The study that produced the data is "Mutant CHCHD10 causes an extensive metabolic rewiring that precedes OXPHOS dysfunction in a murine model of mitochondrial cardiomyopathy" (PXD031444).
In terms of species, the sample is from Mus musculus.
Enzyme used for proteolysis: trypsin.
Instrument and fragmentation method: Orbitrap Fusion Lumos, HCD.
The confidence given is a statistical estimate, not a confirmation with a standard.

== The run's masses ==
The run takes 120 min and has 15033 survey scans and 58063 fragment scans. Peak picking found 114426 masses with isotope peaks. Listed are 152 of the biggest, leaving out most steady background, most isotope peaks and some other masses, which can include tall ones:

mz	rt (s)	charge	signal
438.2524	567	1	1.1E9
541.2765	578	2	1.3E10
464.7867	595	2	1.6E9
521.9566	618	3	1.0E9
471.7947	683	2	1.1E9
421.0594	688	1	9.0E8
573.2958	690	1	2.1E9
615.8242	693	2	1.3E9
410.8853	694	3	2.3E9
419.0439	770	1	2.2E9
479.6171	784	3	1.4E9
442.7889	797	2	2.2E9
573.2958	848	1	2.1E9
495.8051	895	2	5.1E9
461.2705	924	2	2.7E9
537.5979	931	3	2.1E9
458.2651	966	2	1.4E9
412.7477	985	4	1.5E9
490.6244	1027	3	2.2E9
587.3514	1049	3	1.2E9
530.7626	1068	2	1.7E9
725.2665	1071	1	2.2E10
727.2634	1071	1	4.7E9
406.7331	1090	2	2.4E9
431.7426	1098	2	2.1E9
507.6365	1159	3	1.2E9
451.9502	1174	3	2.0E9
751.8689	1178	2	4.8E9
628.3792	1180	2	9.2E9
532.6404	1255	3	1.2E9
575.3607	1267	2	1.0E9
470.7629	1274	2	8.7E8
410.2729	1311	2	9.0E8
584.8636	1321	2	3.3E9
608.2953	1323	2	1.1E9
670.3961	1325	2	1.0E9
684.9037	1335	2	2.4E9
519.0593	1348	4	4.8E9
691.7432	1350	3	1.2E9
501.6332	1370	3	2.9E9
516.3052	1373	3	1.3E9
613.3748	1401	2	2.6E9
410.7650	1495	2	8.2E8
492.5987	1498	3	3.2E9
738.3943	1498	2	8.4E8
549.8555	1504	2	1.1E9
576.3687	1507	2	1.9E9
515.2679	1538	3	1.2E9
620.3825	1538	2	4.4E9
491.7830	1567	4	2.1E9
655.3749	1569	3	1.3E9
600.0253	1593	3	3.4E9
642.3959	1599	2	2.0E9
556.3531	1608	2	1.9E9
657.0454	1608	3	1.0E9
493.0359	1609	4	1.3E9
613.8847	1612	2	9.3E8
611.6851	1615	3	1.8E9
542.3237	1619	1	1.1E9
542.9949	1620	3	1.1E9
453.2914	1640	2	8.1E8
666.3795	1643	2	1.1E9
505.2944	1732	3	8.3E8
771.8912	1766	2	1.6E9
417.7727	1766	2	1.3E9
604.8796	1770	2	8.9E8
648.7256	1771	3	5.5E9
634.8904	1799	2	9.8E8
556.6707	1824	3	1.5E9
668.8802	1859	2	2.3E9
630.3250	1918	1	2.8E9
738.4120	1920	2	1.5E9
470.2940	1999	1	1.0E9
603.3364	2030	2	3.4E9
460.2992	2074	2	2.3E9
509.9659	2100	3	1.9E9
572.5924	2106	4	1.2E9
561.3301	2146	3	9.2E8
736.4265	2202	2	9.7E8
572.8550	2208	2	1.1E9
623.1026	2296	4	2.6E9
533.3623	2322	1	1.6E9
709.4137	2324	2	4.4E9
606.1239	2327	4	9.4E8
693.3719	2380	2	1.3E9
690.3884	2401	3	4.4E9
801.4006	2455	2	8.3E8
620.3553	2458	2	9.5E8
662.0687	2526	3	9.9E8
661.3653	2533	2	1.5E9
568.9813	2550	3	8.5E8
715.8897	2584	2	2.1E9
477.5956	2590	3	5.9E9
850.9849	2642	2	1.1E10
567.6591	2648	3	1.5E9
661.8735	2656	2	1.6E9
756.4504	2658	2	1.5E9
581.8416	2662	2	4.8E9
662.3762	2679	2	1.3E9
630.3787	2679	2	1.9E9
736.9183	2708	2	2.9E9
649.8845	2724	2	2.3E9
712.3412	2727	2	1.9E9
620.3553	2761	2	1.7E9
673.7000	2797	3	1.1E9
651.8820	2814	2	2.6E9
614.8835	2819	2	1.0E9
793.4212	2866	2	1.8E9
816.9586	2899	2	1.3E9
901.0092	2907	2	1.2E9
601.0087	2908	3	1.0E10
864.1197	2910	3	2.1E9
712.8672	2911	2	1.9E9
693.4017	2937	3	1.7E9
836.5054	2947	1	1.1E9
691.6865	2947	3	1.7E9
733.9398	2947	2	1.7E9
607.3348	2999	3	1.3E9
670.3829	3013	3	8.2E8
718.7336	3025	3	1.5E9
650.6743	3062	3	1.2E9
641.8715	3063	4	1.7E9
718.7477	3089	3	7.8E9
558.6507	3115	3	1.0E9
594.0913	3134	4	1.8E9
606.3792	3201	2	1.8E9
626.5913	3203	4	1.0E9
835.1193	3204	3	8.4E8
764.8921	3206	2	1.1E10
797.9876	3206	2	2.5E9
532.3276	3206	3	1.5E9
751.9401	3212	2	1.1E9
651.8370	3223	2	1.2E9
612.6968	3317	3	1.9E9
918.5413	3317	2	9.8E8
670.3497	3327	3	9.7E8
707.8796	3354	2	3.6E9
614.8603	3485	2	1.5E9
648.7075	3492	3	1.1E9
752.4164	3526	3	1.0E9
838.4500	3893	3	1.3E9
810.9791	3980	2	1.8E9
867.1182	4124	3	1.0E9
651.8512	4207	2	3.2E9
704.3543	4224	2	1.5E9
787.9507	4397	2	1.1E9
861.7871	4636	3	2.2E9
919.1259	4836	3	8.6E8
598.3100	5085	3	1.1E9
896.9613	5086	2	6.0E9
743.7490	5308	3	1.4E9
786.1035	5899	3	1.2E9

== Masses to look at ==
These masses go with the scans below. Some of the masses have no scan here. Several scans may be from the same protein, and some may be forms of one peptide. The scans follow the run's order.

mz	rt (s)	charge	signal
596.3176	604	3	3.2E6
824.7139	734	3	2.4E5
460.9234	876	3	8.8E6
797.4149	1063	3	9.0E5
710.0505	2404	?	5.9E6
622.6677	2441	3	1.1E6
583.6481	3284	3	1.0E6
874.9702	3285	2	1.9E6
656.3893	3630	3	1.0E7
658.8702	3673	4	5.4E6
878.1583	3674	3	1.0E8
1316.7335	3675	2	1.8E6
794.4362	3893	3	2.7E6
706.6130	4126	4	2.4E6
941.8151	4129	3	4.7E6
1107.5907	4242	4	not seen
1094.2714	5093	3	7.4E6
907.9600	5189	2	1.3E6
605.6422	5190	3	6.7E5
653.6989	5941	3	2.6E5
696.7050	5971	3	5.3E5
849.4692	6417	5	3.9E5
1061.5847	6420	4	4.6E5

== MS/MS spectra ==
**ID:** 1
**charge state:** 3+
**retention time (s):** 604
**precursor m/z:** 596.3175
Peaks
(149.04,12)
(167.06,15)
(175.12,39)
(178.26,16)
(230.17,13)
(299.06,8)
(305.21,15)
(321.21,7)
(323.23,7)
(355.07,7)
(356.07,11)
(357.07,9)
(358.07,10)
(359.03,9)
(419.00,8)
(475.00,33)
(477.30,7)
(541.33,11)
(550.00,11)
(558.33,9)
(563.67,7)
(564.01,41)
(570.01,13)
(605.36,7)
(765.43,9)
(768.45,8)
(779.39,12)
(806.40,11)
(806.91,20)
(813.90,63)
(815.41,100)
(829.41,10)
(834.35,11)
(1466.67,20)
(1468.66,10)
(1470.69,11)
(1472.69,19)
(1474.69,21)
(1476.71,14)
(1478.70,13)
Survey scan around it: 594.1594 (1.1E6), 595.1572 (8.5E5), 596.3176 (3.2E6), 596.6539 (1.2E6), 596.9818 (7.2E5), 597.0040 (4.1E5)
Explained peaks: y1 = 175.12 | y6 = 834.35 | b3^2 = 477.30 | b4^2 = 541.33 | b5^2 = 605.36 | b8^2 = 806.91 | tag ion = 305.21
Potential peptides: {"(+304.21)-SK(+304.21)EQQQC(+57.02)DR": "90%"}
Source protein: Alpha-ketoglutarate-dependent dioxygenase alkB homolog 3 (Alkbh3, Q8K1E6)

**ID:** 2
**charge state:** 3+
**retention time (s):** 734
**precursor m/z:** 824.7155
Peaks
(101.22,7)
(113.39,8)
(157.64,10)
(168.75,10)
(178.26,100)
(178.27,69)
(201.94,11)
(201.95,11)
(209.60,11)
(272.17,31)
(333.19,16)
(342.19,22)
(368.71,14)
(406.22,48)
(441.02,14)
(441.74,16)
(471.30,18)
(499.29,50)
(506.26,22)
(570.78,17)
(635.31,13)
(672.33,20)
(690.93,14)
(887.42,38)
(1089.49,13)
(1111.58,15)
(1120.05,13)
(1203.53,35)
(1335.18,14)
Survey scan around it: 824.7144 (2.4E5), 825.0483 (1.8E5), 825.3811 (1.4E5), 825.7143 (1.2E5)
Explained peaks: y2 = 272.17 | y6 = 672.33 | y9 = 887.42 | y13 = 1203.53 | b2 = 499.29 | b4^2 = 342.19 | b6^2 = 406.22 | b7^2 = 441.74 | b8^2 = 506.26 | b9^2 = 570.78 | b10^2 = 635.31 | b4-H2O^2 = 333.19 | b5-H2O^2 = 368.71 | a2 = 471.30
Potential peptides: {"(+304.21)-GHPSAGAEEEGGSDGSAAEAEPR": "99%"}
Source protein: Eukaryotic translation initiation factor 3 subunit B (Eif3b, Q8JZQ9)

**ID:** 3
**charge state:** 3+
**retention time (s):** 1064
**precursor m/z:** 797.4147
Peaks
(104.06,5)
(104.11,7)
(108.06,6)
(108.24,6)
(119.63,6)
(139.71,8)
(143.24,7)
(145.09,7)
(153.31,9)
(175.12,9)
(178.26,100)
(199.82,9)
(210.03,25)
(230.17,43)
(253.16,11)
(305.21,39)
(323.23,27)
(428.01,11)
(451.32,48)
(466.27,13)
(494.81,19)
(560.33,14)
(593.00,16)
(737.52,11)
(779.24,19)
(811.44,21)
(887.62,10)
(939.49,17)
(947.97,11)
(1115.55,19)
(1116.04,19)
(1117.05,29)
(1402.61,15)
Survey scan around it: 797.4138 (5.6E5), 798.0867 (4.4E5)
Explained peaks: y1 = 451.32 | y5 = 939.49 | y9 = 1402.61 | b1 = 737.52 | b3^2 = 494.81 | b4^2 = 560.33 | tag ion = 305.21
Potential peptides: {"(+304.21)-K(+304.21)HNMC(+57.02)GDTEEEK(+304.21)": "80%"}
Source protein: Glutathione S-transferase Mu 5 (Gstm5, P48774), if the peptide is right

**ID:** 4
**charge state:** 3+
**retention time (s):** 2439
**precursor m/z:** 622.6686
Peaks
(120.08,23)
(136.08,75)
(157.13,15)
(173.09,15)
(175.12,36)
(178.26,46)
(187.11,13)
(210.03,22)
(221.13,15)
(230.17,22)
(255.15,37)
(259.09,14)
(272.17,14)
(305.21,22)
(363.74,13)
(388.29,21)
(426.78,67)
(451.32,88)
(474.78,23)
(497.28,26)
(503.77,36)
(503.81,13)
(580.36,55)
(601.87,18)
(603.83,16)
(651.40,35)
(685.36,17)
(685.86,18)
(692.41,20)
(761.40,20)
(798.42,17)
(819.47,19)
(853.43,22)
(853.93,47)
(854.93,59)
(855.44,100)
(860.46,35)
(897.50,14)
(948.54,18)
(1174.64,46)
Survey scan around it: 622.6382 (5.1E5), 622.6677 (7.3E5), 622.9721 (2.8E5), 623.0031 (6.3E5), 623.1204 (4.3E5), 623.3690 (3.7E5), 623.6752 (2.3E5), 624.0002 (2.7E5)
Explained peaks: y1 = 175.12 | y2 = 272.17 | y4 = 497.28 | y6 = 761.40 | y7 = 860.46 | b6^2 = 503.77 | b8^2 = 603.83 | b9^2 = 685.36 | y2-NH3 = 255.15 | imm Y = 136.08 | tag ion = 305.21 | b9^2 M+1 = 685.86
Potential peptides: {"(+304.21)-MGIREDVTYPQPR": "99%"}
Source protein: Alpha-ketoglutarate-dependent dioxygenase alkB homolog 3 (Alkbh3, Q8K1E6)

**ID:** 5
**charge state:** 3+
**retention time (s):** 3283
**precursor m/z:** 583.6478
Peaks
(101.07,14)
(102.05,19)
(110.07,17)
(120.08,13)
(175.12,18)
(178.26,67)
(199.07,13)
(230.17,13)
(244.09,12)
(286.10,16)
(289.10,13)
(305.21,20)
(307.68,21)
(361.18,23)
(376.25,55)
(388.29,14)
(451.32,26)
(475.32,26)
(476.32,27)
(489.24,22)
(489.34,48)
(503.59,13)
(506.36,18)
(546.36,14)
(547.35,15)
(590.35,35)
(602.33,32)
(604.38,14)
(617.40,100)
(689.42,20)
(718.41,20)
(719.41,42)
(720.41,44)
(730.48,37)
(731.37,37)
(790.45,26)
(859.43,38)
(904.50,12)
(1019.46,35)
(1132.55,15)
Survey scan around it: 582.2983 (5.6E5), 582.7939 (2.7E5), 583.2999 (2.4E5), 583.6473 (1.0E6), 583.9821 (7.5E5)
Explained peaks: y1 = 175.12 | y3 = 361.18 | y4 = 489.24 | y5 = 602.33 | y6 = 731.37 | y7 = 859.43 | y8 = 1019.46 | y9 = 1132.55 | b1 = 376.25 | b2 = 489.34 | b3 = 617.40 | b4 = 730.48 | int C(+57.02)Q = 289.10 | imm Q = 101.07 | imm E = 102.05 | tag ion = 305.21
Potential peptides: {"(+304.21)-ALQIC(+57.02)QEIQGER": "99%"}
Source protein: Tetratricopeptide repeat protein 19, mitochondrial (Ttc19, Q8CC21)

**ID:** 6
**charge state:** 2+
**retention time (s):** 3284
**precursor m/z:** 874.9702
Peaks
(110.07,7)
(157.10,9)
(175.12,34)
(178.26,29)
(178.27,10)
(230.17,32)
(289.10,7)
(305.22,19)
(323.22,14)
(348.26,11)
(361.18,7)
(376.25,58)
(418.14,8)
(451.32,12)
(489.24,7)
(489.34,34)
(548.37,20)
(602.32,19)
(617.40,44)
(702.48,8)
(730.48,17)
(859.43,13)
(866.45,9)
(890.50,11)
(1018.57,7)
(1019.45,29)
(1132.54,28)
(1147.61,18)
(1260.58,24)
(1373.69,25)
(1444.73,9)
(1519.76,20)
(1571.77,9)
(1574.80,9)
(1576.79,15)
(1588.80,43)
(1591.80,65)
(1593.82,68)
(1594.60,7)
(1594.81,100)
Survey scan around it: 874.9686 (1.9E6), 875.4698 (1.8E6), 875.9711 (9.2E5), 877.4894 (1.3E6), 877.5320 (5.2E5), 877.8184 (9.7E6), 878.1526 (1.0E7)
The same neutral mass as scan 5, in a different charge state and at about the same time. The peaks in common include scan 5's b4, y1, y3, y4, y5, y7, y8 and y9.
Explained peaks: y1 = 175.12 | y3 = 361.18 | y4 = 489.24 | y5 = 602.32 | y7 = 859.43 | y8 = 1019.45 | y9 = 1132.54 | y10 = 1260.58 | y11 = 1373.69 | b1 = 376.25 | b2 = 489.34 | b3 = 617.40 | b4 = 730.48 | b5 = 890.50 | b6 = 1018.57 | b7 = 1147.61 | b11 = 1574.80 | a1 = 348.26 | a4 = 702.48 | p-NH3^2 = 866.45 | int C(+57.02)Q = 289.10 | int C(+57.02)QE = 418.14 | tag ion = 305.22
Potential peptides: {"(+304.21)-ALQIC(+57.02)QEIQGER": "99%"}
Source protein: Tetratricopeptide repeat protein 19, mitochondrial (Ttc19, Q8CC21)

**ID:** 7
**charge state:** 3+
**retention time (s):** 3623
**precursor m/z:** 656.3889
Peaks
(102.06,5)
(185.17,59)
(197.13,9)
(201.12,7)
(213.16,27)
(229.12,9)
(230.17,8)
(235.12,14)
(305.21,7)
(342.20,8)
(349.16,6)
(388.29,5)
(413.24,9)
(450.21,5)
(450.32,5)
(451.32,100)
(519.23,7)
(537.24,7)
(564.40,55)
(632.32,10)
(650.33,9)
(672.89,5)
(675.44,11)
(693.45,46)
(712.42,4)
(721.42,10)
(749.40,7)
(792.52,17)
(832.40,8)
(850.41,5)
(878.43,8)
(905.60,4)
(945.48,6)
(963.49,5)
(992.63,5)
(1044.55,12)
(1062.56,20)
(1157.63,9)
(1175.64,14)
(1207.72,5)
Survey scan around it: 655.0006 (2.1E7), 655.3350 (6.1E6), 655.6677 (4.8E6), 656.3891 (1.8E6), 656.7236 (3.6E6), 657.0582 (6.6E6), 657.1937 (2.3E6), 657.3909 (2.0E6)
Explained peaks: y1 = 451.32 | y2 = 564.40 | y3 = 693.45 | y4 = 792.52 | y5 = 905.60 | y6 = 992.63 | y8 = 1207.72 | y9^2 = 672.89 | y10^2 = 721.42 | b2 = 213.16 | b3 = 342.20 | b4 = 413.24 | b10 = 1062.56 | b11 = 1175.64 | y3-H2O = 675.44 | y10-H2O^2 = 712.42 | b10-H2O = 1044.55 | b11-H2O = 1157.63 | a2 = 185.17 | int SL = 201.12 | int VE = 229.12 | int PH = 235.12 | int PHN = 349.16 | int PHNT = 450.21 | int PHNTS = 537.24 | int PHNTSL = 650.33 | imm E = 102.06 | tag ion = 305.21
Potential peptides: {"LVEALPHNTSLVELK(+304.21)": "99%"}
Source protein: Tropomodulin-1 (Tmod1, P49813)

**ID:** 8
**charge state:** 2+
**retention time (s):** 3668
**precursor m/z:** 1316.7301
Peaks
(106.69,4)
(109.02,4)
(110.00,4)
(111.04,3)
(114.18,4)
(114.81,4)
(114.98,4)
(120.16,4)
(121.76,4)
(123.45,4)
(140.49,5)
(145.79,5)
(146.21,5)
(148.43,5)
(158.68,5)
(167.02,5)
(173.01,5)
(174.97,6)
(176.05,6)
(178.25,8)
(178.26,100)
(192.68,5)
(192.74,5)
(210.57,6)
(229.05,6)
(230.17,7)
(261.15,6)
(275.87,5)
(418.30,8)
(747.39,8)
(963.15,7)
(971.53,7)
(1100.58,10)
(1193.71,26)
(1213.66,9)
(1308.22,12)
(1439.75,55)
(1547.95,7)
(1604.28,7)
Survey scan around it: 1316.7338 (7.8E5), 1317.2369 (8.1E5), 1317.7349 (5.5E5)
Explained peaks: y8 = 971.53 | y9 = 1100.58 | y10 = 1213.66 | y12 = 1439.75 | b1 = 418.30 | b5 = 1193.71 | p-NH3^2 = 1308.22
Potential peptides: {"(+304.21)-IK(+304.21)NNDPELEEVNLNNIR": "90%"}
Source protein: Tropomodulin-1 (Tmod1, P49813)

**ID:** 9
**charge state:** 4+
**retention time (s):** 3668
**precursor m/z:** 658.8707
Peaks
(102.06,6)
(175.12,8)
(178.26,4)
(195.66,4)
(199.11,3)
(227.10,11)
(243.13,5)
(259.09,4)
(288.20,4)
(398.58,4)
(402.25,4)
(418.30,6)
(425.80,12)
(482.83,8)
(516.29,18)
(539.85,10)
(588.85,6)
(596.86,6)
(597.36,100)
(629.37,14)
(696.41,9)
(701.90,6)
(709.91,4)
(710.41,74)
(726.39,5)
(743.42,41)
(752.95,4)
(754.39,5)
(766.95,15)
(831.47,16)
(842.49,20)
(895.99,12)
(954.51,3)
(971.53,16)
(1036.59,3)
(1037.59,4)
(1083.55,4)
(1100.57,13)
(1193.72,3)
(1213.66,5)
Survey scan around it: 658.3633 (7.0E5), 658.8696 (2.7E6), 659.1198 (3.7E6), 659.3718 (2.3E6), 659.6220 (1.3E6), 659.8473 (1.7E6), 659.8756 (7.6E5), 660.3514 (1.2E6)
Same neutral mass as scan 8, at another charge and at about the same time. Shared peaks include scan 8's b1, b5, y8, y9 and y10.
Explained peaks: y1 = 175.12 | y2 = 288.20 | y3 = 402.25 | y4 = 516.29 | y5 = 629.37 | y6 = 743.42 | y7 = 842.49 | y8 = 971.53 | y9 = 1100.57 | y10 = 1213.66 | b1 = 418.30 | b2^2 = 425.80 | b3^2 = 482.83 | b4^2 = 539.85 | b5 = 1193.72 | b5^2 = 597.36 | b7^2 = 710.41 | b8^2 = 766.95 | b9^2 = 831.47 | b10^2 = 895.99 | y6-NH3 = 726.39 | y8-NH3 = 954.51 | y9-NH3 = 1083.55 | b5-NH3^2 = 588.85 | b7-NH3^2 = 701.90 | int PE-CO = 199.11 | int PE = 227.10 | int EL = 243.13 | int EE = 259.09 | imm E = 102.06
Potential peptides: {"(+304.21)-IK(+304.21)NNDPELEEVNLNNIR": "99%"}
Source protein: Tropomodulin-1 (Tmod1, P49813)

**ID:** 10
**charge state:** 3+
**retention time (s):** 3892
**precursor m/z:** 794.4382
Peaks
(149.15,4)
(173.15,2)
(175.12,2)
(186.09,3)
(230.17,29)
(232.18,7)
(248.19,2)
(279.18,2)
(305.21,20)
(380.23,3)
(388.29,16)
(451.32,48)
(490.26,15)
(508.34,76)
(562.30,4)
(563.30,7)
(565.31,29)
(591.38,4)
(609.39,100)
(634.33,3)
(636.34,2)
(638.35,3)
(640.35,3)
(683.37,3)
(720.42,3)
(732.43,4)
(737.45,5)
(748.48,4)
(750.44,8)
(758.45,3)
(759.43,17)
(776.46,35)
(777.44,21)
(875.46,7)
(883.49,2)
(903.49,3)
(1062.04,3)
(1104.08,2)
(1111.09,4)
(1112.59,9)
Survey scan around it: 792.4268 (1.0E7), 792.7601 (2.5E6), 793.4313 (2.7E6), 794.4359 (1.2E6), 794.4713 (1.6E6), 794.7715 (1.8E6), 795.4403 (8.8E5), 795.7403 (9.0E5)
Explained peaks: y1 = 175.12 | y9 = 903.49 | y16^2 = 875.46 | b9^2 = 683.37 | b13^2 = 883.49 | b18^2 = 1104.08 | tag ion = 305.21
Potential peptides: {"(+304.21)-VIDREGVYEISLSPTGVSR": "90%"}
Source protein: Alpha-ketoglutarate-dependent dioxygenase alkB homolog 3 (Alkbh3, Q8K1E6)

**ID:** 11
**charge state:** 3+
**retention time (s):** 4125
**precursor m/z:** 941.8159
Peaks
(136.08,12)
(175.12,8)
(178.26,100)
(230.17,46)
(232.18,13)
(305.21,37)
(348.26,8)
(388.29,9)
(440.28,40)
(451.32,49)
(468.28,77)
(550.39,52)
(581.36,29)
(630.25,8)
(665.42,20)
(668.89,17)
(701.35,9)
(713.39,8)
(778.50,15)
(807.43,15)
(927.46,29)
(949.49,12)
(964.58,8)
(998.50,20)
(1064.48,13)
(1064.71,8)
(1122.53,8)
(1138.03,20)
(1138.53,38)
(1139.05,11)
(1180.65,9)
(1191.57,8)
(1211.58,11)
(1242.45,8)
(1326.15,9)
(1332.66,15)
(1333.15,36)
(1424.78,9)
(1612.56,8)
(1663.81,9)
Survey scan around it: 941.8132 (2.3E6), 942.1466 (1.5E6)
Explained peaks: y1 = 451.32 | y2 = 550.39 | y3 = 665.42 | y4 = 778.50 | y5 = 964.58 | y10^2 = 807.43 | b1 = 468.28 | b2 = 581.36 | b5 = 927.46 | b6 = 998.50 | a1 = 440.28 | a3 = 713.39 | imm Y = 136.08 | tag ion = 305.21
Potential peptides: {"(+304.21)-YIC(+57.02)GEAPDYDRSQWLDVK(+304.21)": "99%"}
Source protein: Glutathione S-transferase Mu 5 (Gstm5, P48774)

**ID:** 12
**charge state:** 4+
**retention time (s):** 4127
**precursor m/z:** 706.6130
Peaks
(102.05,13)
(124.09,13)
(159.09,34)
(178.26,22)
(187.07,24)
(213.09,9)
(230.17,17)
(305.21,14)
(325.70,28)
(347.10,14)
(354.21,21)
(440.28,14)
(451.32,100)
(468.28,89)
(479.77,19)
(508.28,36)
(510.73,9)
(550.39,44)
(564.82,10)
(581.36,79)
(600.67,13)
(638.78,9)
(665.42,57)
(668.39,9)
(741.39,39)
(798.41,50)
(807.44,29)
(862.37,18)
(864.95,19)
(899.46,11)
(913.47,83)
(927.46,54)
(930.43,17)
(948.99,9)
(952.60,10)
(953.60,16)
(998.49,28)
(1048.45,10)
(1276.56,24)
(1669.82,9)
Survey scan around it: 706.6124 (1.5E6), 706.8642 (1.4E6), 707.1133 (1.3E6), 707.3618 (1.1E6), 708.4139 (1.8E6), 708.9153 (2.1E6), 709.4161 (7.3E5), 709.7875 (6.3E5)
The same neutral mass as scan 11, at another charge and at about the same time. Recurring here: that scan's b1, b2, b5, b6, y1, y2, y3 and y10^2.
Explained peaks: y1 = 451.32 | y2 = 550.39 | y3 = 665.42 | y8^2 = 668.39 | y10^2 = 807.44 | y11^2 = 864.95 | y12^2 = 913.47 | y13^2 = 948.99 | b1 = 468.28 | b2 = 581.36 | b3 = 741.39 | b4 = 798.41 | b5 = 927.46 | b6 = 998.49 | b13^2 = 930.43 | a1 = 440.28 | a5 = 899.46 | int GE = 187.07 | int PD = 213.09 | int C(+57.02)GE = 347.10 | imm E = 102.05 | imm W = 159.09 | tag ion = 305.21
Potential peptides: {"(+304.21)-YIC(+57.02)GEAPDYDRSQWLDVK(+304.21)": "99%"}
Source protein: Glutathione S-transferase Mu 5 (Gstm5, P48774)

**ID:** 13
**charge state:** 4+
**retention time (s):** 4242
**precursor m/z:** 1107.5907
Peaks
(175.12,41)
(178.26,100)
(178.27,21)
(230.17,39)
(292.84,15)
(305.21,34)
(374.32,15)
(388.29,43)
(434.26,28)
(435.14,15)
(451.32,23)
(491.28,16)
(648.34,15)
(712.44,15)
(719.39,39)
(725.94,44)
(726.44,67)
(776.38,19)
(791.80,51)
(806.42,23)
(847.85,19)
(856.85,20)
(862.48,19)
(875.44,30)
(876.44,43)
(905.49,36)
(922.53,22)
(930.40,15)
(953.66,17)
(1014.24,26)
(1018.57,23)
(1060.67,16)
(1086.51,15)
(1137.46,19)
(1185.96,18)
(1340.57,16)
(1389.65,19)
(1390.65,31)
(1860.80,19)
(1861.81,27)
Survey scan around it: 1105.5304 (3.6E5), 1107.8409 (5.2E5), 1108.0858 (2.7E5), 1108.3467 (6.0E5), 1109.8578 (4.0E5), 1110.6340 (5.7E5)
Explained peaks: y1 = 175.12 | y6 = 776.38 | y7 = 875.44 | y12 = 1389.65 | y16^2 = 930.40 | b1 = 434.26 | b2 = 491.28 | b4 = 719.39 | b5 = 806.42 | b6 = 905.49 | b7 = 1018.57 | b8^2 = 725.94 | b15^3 = 856.85 | int PTQYK(+304.21) = 922.53 | tag ion = 305.21 | b8^2 M+1 = 726.44 | y12 M+1 = 1390.65
Potential peptides: {"(+304.21)-EGLN(+0.98)SVIK(+304.21)PTQYK(+304.21)PVPDEEPNSTDVEETLER": "90%"}
Source protein: Tropomodulin-1 (Tmod1, P49813)

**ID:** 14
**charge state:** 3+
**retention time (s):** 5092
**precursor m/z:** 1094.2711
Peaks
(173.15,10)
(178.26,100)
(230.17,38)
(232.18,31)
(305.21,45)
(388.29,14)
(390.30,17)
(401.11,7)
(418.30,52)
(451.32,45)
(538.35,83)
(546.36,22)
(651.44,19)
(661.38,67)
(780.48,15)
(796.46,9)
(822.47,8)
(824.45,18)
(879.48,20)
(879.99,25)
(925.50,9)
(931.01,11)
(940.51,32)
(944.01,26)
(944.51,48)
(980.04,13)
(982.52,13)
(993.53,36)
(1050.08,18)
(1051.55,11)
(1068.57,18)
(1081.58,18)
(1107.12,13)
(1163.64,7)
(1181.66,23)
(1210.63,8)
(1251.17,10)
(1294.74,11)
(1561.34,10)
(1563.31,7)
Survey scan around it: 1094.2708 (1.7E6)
Explained peaks: none made
Potential peptides: unidentified
Some peaks fit a peptide that may have been co-isolated: (+304.21)-LQDYTGVEK(+304.21)DEVILQC(+57.02)EISK(+304.21)/3 at m/z 1093.93, with y1 = 451.32 | y2 = 538.35 | b2 = 546.36 | y3 = 651.44 | b3 = 661.38 | y4 = 780.48 | b4 = 824.45 | b5 = 925.50 | y5 = 940.51 | b6 = 982.52 | y6 = 1068.57 | b7 = 1081.58 | y7 = 1181.66 | b8 = 1210.63 | y8 = 1294.74

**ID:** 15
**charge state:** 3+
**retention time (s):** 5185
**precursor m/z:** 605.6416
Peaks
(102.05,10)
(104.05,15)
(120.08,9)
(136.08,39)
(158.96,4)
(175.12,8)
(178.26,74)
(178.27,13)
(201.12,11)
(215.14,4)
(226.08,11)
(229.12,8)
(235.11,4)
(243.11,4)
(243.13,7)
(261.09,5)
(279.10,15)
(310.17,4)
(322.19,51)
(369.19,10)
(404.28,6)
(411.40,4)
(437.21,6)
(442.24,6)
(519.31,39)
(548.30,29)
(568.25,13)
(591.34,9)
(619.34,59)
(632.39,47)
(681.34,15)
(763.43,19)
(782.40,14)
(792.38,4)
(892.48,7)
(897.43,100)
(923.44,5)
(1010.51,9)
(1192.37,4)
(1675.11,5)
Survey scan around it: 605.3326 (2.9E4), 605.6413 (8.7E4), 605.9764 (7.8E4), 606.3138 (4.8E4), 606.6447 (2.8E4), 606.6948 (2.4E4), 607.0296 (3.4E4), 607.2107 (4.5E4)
Explained peaks: y1 = 175.12 | y2 = 322.19 | y3 = 437.21 | y4 = 568.25 | y5 = 681.34 | y7 = 923.44 | b1 = 404.28 | b2 = 519.31 | b3 = 632.39 | b4 = 763.43 | b5 = 892.48 | y6-NH3 = 792.38 | imm E = 102.05 | imm M = 104.05 | imm F = 120.08
Potential peptides: {"(+304.21)-VDIMENQIMDFR": "99%"}
Source protein: Glutathione S-transferase Mu 5 (Gstm5, P48774)

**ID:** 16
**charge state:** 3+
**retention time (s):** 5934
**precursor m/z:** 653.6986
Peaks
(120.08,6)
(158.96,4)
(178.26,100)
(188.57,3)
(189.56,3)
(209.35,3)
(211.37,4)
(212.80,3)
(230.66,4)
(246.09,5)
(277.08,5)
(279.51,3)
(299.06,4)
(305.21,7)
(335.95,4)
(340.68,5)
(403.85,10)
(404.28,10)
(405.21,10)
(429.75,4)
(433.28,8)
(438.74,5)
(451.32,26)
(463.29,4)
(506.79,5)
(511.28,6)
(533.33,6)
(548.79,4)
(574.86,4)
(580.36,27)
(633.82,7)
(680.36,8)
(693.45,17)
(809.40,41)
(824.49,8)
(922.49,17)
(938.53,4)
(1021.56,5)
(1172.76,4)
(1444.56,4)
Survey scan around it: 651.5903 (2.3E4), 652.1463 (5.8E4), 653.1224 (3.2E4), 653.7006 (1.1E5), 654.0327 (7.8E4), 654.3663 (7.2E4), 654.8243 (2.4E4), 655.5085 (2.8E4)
Explained peaks: y1 = 451.32 | y2 = 580.36 | y3 = 693.45 | y4 = 824.49 | y5 = 938.53 | b1 = 404.28 | b2 = 533.33 | b3 = 680.36 | b4 = 809.40 | b5 = 922.49 | b6 = 1021.56 | int NM = 246.09 | int EM(+15.99) = 277.08 | tag ion = 305.21
Potential peptides: {"(+304.21)-VEM(+15.99)EIVNMLEK(+304.21)": "99%"}
Source protein: Tropomodulin-1 (Tmod1, P49813)

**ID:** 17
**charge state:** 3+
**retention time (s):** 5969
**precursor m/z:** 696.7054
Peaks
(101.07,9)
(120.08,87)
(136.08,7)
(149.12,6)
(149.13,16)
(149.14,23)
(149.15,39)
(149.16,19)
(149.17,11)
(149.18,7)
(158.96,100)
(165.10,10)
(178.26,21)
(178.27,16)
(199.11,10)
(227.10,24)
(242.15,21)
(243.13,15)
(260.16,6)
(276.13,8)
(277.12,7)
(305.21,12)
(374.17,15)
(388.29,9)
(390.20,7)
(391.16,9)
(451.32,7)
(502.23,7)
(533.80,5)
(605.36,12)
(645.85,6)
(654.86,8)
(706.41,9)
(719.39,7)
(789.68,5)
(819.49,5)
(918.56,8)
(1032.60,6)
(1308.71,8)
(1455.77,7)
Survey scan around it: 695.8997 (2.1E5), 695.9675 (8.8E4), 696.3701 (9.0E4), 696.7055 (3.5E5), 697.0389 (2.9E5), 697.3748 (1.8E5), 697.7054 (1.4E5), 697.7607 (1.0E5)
Explained peaks: y2 = 260.16 | b5 = 819.49 | b6 = 918.56 | b7 = 1032.60 | b9 = 1308.71 | b9^2 = 654.86 | b10 = 1455.77 | y2-H2O = 242.15 | y2-NH3 = 243.13 | y3-NH3 = 390.20 | b9-H2O^2 = 645.85 | b10-H2O^2 = 719.39 | int EFP = 374.17 | int NFE = 391.16 | int PEFQ = 502.23 | int GK(+304.21)D = 605.36 | int TGK(+304.21)D = 706.41 | imm Q = 101.07 | imm F = 120.08 | tag ion = 305.21
Potential peptides: {"LTGK(+304.21)DVNFEFPEFQL": "90%"}
Source protein: Small ribosomal subunit protein eS7 (Rps7, P62082)

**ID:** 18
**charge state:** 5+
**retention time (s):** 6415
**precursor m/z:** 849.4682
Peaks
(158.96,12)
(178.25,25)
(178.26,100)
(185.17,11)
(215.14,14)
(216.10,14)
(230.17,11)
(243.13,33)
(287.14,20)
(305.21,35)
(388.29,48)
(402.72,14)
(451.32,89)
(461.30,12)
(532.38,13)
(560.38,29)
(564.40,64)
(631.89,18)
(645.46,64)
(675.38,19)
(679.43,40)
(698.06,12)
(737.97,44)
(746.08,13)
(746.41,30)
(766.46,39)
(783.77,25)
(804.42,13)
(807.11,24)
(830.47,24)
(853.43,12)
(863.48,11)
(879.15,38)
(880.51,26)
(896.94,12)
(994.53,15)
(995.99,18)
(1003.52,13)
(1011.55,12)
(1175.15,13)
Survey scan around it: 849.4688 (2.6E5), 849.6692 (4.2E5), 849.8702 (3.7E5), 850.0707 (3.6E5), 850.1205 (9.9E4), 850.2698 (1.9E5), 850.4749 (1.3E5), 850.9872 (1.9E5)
Explained peaks: y1 = 451.32 | y2 = 564.40 | y3 = 679.43 | y4 = 766.46 | y5 = 880.51 | y6 = 1011.55 | b3 = 645.46 | b8^2 = 737.97 | b13^3 = 698.06 | b15^3 = 746.08 | b16^2 = 1175.15 | b16^3 = 783.77 | b19^3 = 879.15 | y5-NH3 = 863.48 | y6-NH3 = 994.53 | a2 = 185.17 | int LE-CO = 215.14 | int SQ = 216.10 | int LE = 243.13 | int SQA = 287.14 | int VK(+304.21) = 532.38 | int PNGEK(+304.21) = 830.47 | tag ion = 305.21 | b15^3 M+1 = 746.41
Potential peptides: {"IVK(+304.21)PNGEK(+304.21)PDEFESGISQALLELEMNSDLK(+304.21)": "90%"}
Source protein: Small ribosomal subunit protein eS7 (Rps7, P62082)

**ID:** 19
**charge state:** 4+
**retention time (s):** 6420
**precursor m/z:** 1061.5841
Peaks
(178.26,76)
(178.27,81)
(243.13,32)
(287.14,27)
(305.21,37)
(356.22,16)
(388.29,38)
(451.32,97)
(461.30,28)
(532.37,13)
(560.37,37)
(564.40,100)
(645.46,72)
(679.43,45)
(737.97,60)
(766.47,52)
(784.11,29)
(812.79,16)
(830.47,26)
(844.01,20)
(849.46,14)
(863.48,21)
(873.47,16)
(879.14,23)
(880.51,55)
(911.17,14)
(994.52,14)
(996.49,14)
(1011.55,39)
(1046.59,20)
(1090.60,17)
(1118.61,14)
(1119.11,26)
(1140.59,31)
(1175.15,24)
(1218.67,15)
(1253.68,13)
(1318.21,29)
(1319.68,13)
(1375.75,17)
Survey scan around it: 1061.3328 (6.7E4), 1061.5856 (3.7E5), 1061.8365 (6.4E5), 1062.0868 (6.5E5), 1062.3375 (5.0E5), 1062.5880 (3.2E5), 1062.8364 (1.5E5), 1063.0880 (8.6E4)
Same neutral mass as scan 18, at another charge and at about the same time. The peaks in common include that scan's b16^2, b19^3, y1, y2, y3, y4, y5 and y6.
Explained peaks: y1 = 451.32 | y2 = 564.40 | y3 = 679.43 | y4 = 766.47 | y5 = 880.51 | y6 = 1011.55 | y7 = 1140.59 | y8 = 1253.68 | b3 = 645.46 | b8^2 = 737.97 | b10^2 = 844.01 | b13^2 = 1046.59 | b15^2 = 1118.61 | b16^2 = 1175.15 | b17^2 = 1218.67 | b17^3 = 812.79 | b19^2 = 1318.21 | b19^3 = 879.14 | y5-NH3 = 863.48 | y6-NH3 = 994.52 | int LE = 243.13 | int SQA = 287.14 | int LLE = 356.22 | int PNGEK(+304.21) = 830.47 | tag ion = 305.21 | b15^2 M+1 = 1119.11
Potential peptides: {"IVK(+304.21)PNGEK(+304.21)PDEFESGISQALLELEMNSDLK(+304.21)": "99%"}
Source protein: Small ribosomal subunit protein eS7 (Rps7, P62082)

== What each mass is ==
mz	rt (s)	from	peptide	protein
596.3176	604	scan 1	(+304.21)-SK(+304.21)EQQQC(+57.02)DR	Alkbh3
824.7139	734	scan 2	(+304.21)-GHPSAGAEEEGGSDGSAAEAEPR	Eif3b
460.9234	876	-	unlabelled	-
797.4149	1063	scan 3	(+304.21)-K(+304.21)HNMC(+57.02)GDTEEEK(+304.21) (uncertain)	Gstm5, if the peptide is right
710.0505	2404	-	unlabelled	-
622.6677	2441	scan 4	(+304.21)-MGIREDVTYPQPR	Alkbh3
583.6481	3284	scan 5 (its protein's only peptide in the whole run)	(+304.21)-ALQIC(+57.02)QEIQGER	Ttc19 (rests on one peptide)
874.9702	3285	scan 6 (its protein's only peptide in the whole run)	(+304.21)-ALQIC(+57.02)QEIQGER	Ttc19 (rests on one peptide)
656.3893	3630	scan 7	LVEALPHNTSLVELK(+304.21)	Tmod1
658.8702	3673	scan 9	(+304.21)-IK(+304.21)NNDPELEEVNLNNIR	Tmod1
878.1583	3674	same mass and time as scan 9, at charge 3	(+304.21)-IK(+304.21)NNDPELEEVNLNNIR	Tmod1
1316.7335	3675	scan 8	(+304.21)-IK(+304.21)NNDPELEEVNLNNIR	Tmod1
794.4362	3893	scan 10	(+304.21)-VIDREGVYEISLSPTGVSR	Alkbh3
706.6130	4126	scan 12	(+304.21)-YIC(+57.02)GEAPDYDRSQWLDVK(+304.21)	Gstm5
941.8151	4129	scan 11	(+304.21)-YIC(+57.02)GEAPDYDRSQWLDVK(+304.21)	Gstm5
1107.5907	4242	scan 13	(+304.21)-EGLN(+0.98)SVIK(+304.21)PTQYK(+304.21)PVPDEEPNSTDVEETLER	Tmod1
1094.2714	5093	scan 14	unlabelled	-
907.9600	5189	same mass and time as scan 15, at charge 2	(+304.21)-VDIMENQIMDFR	Gstm5
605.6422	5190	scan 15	(+304.21)-VDIMENQIMDFR	Gstm5
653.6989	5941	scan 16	(+304.21)-VEM(+15.99)EIVNMLEK(+304.21)	Tmod1
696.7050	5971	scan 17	LTGK(+304.21)DVNFEFPEFQL	Rps7
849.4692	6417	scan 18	IVK(+304.21)PNGEK(+304.21)PDEFESGISQALLELEMNSDLK(+304.21)	Rps7
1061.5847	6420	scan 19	IVK(+304.21)PNGEK(+304.21)PDEFESGISQALLELEMNSDLK(+304.21)	Rps7

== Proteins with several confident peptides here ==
- Scans 1, 4 and 10: 3 peptides of Alpha-ketoglutarate-dependent dioxygenase alkB homolog 3 (Alkbh3, Q8K1E6). These scans cover residues 44-52, 71-89 and 119-131 of its 286 residues.
- Scans 7, 8, 9, 13 and 16: 4 peptides of Tropomodulin-1 (Tmod1, P49813). These scans cover residues 159-206, 272-286 and 298-308 of its 359 residues.
- Scans 11, 12 and 15: 2 peptides of Glutathione S-transferase Mu 5 (Gstm5, P48774). These scans cover residues 36-53 and 100-111 of its 224 residues. Scan 3 may belong here too.
- Scans 17, 18 and 19: 2 peptides of Small ribosomal subunit protein eS7 (Rps7, P62082). These scans cover residues 8-37 and 180-194 of its 194 residues.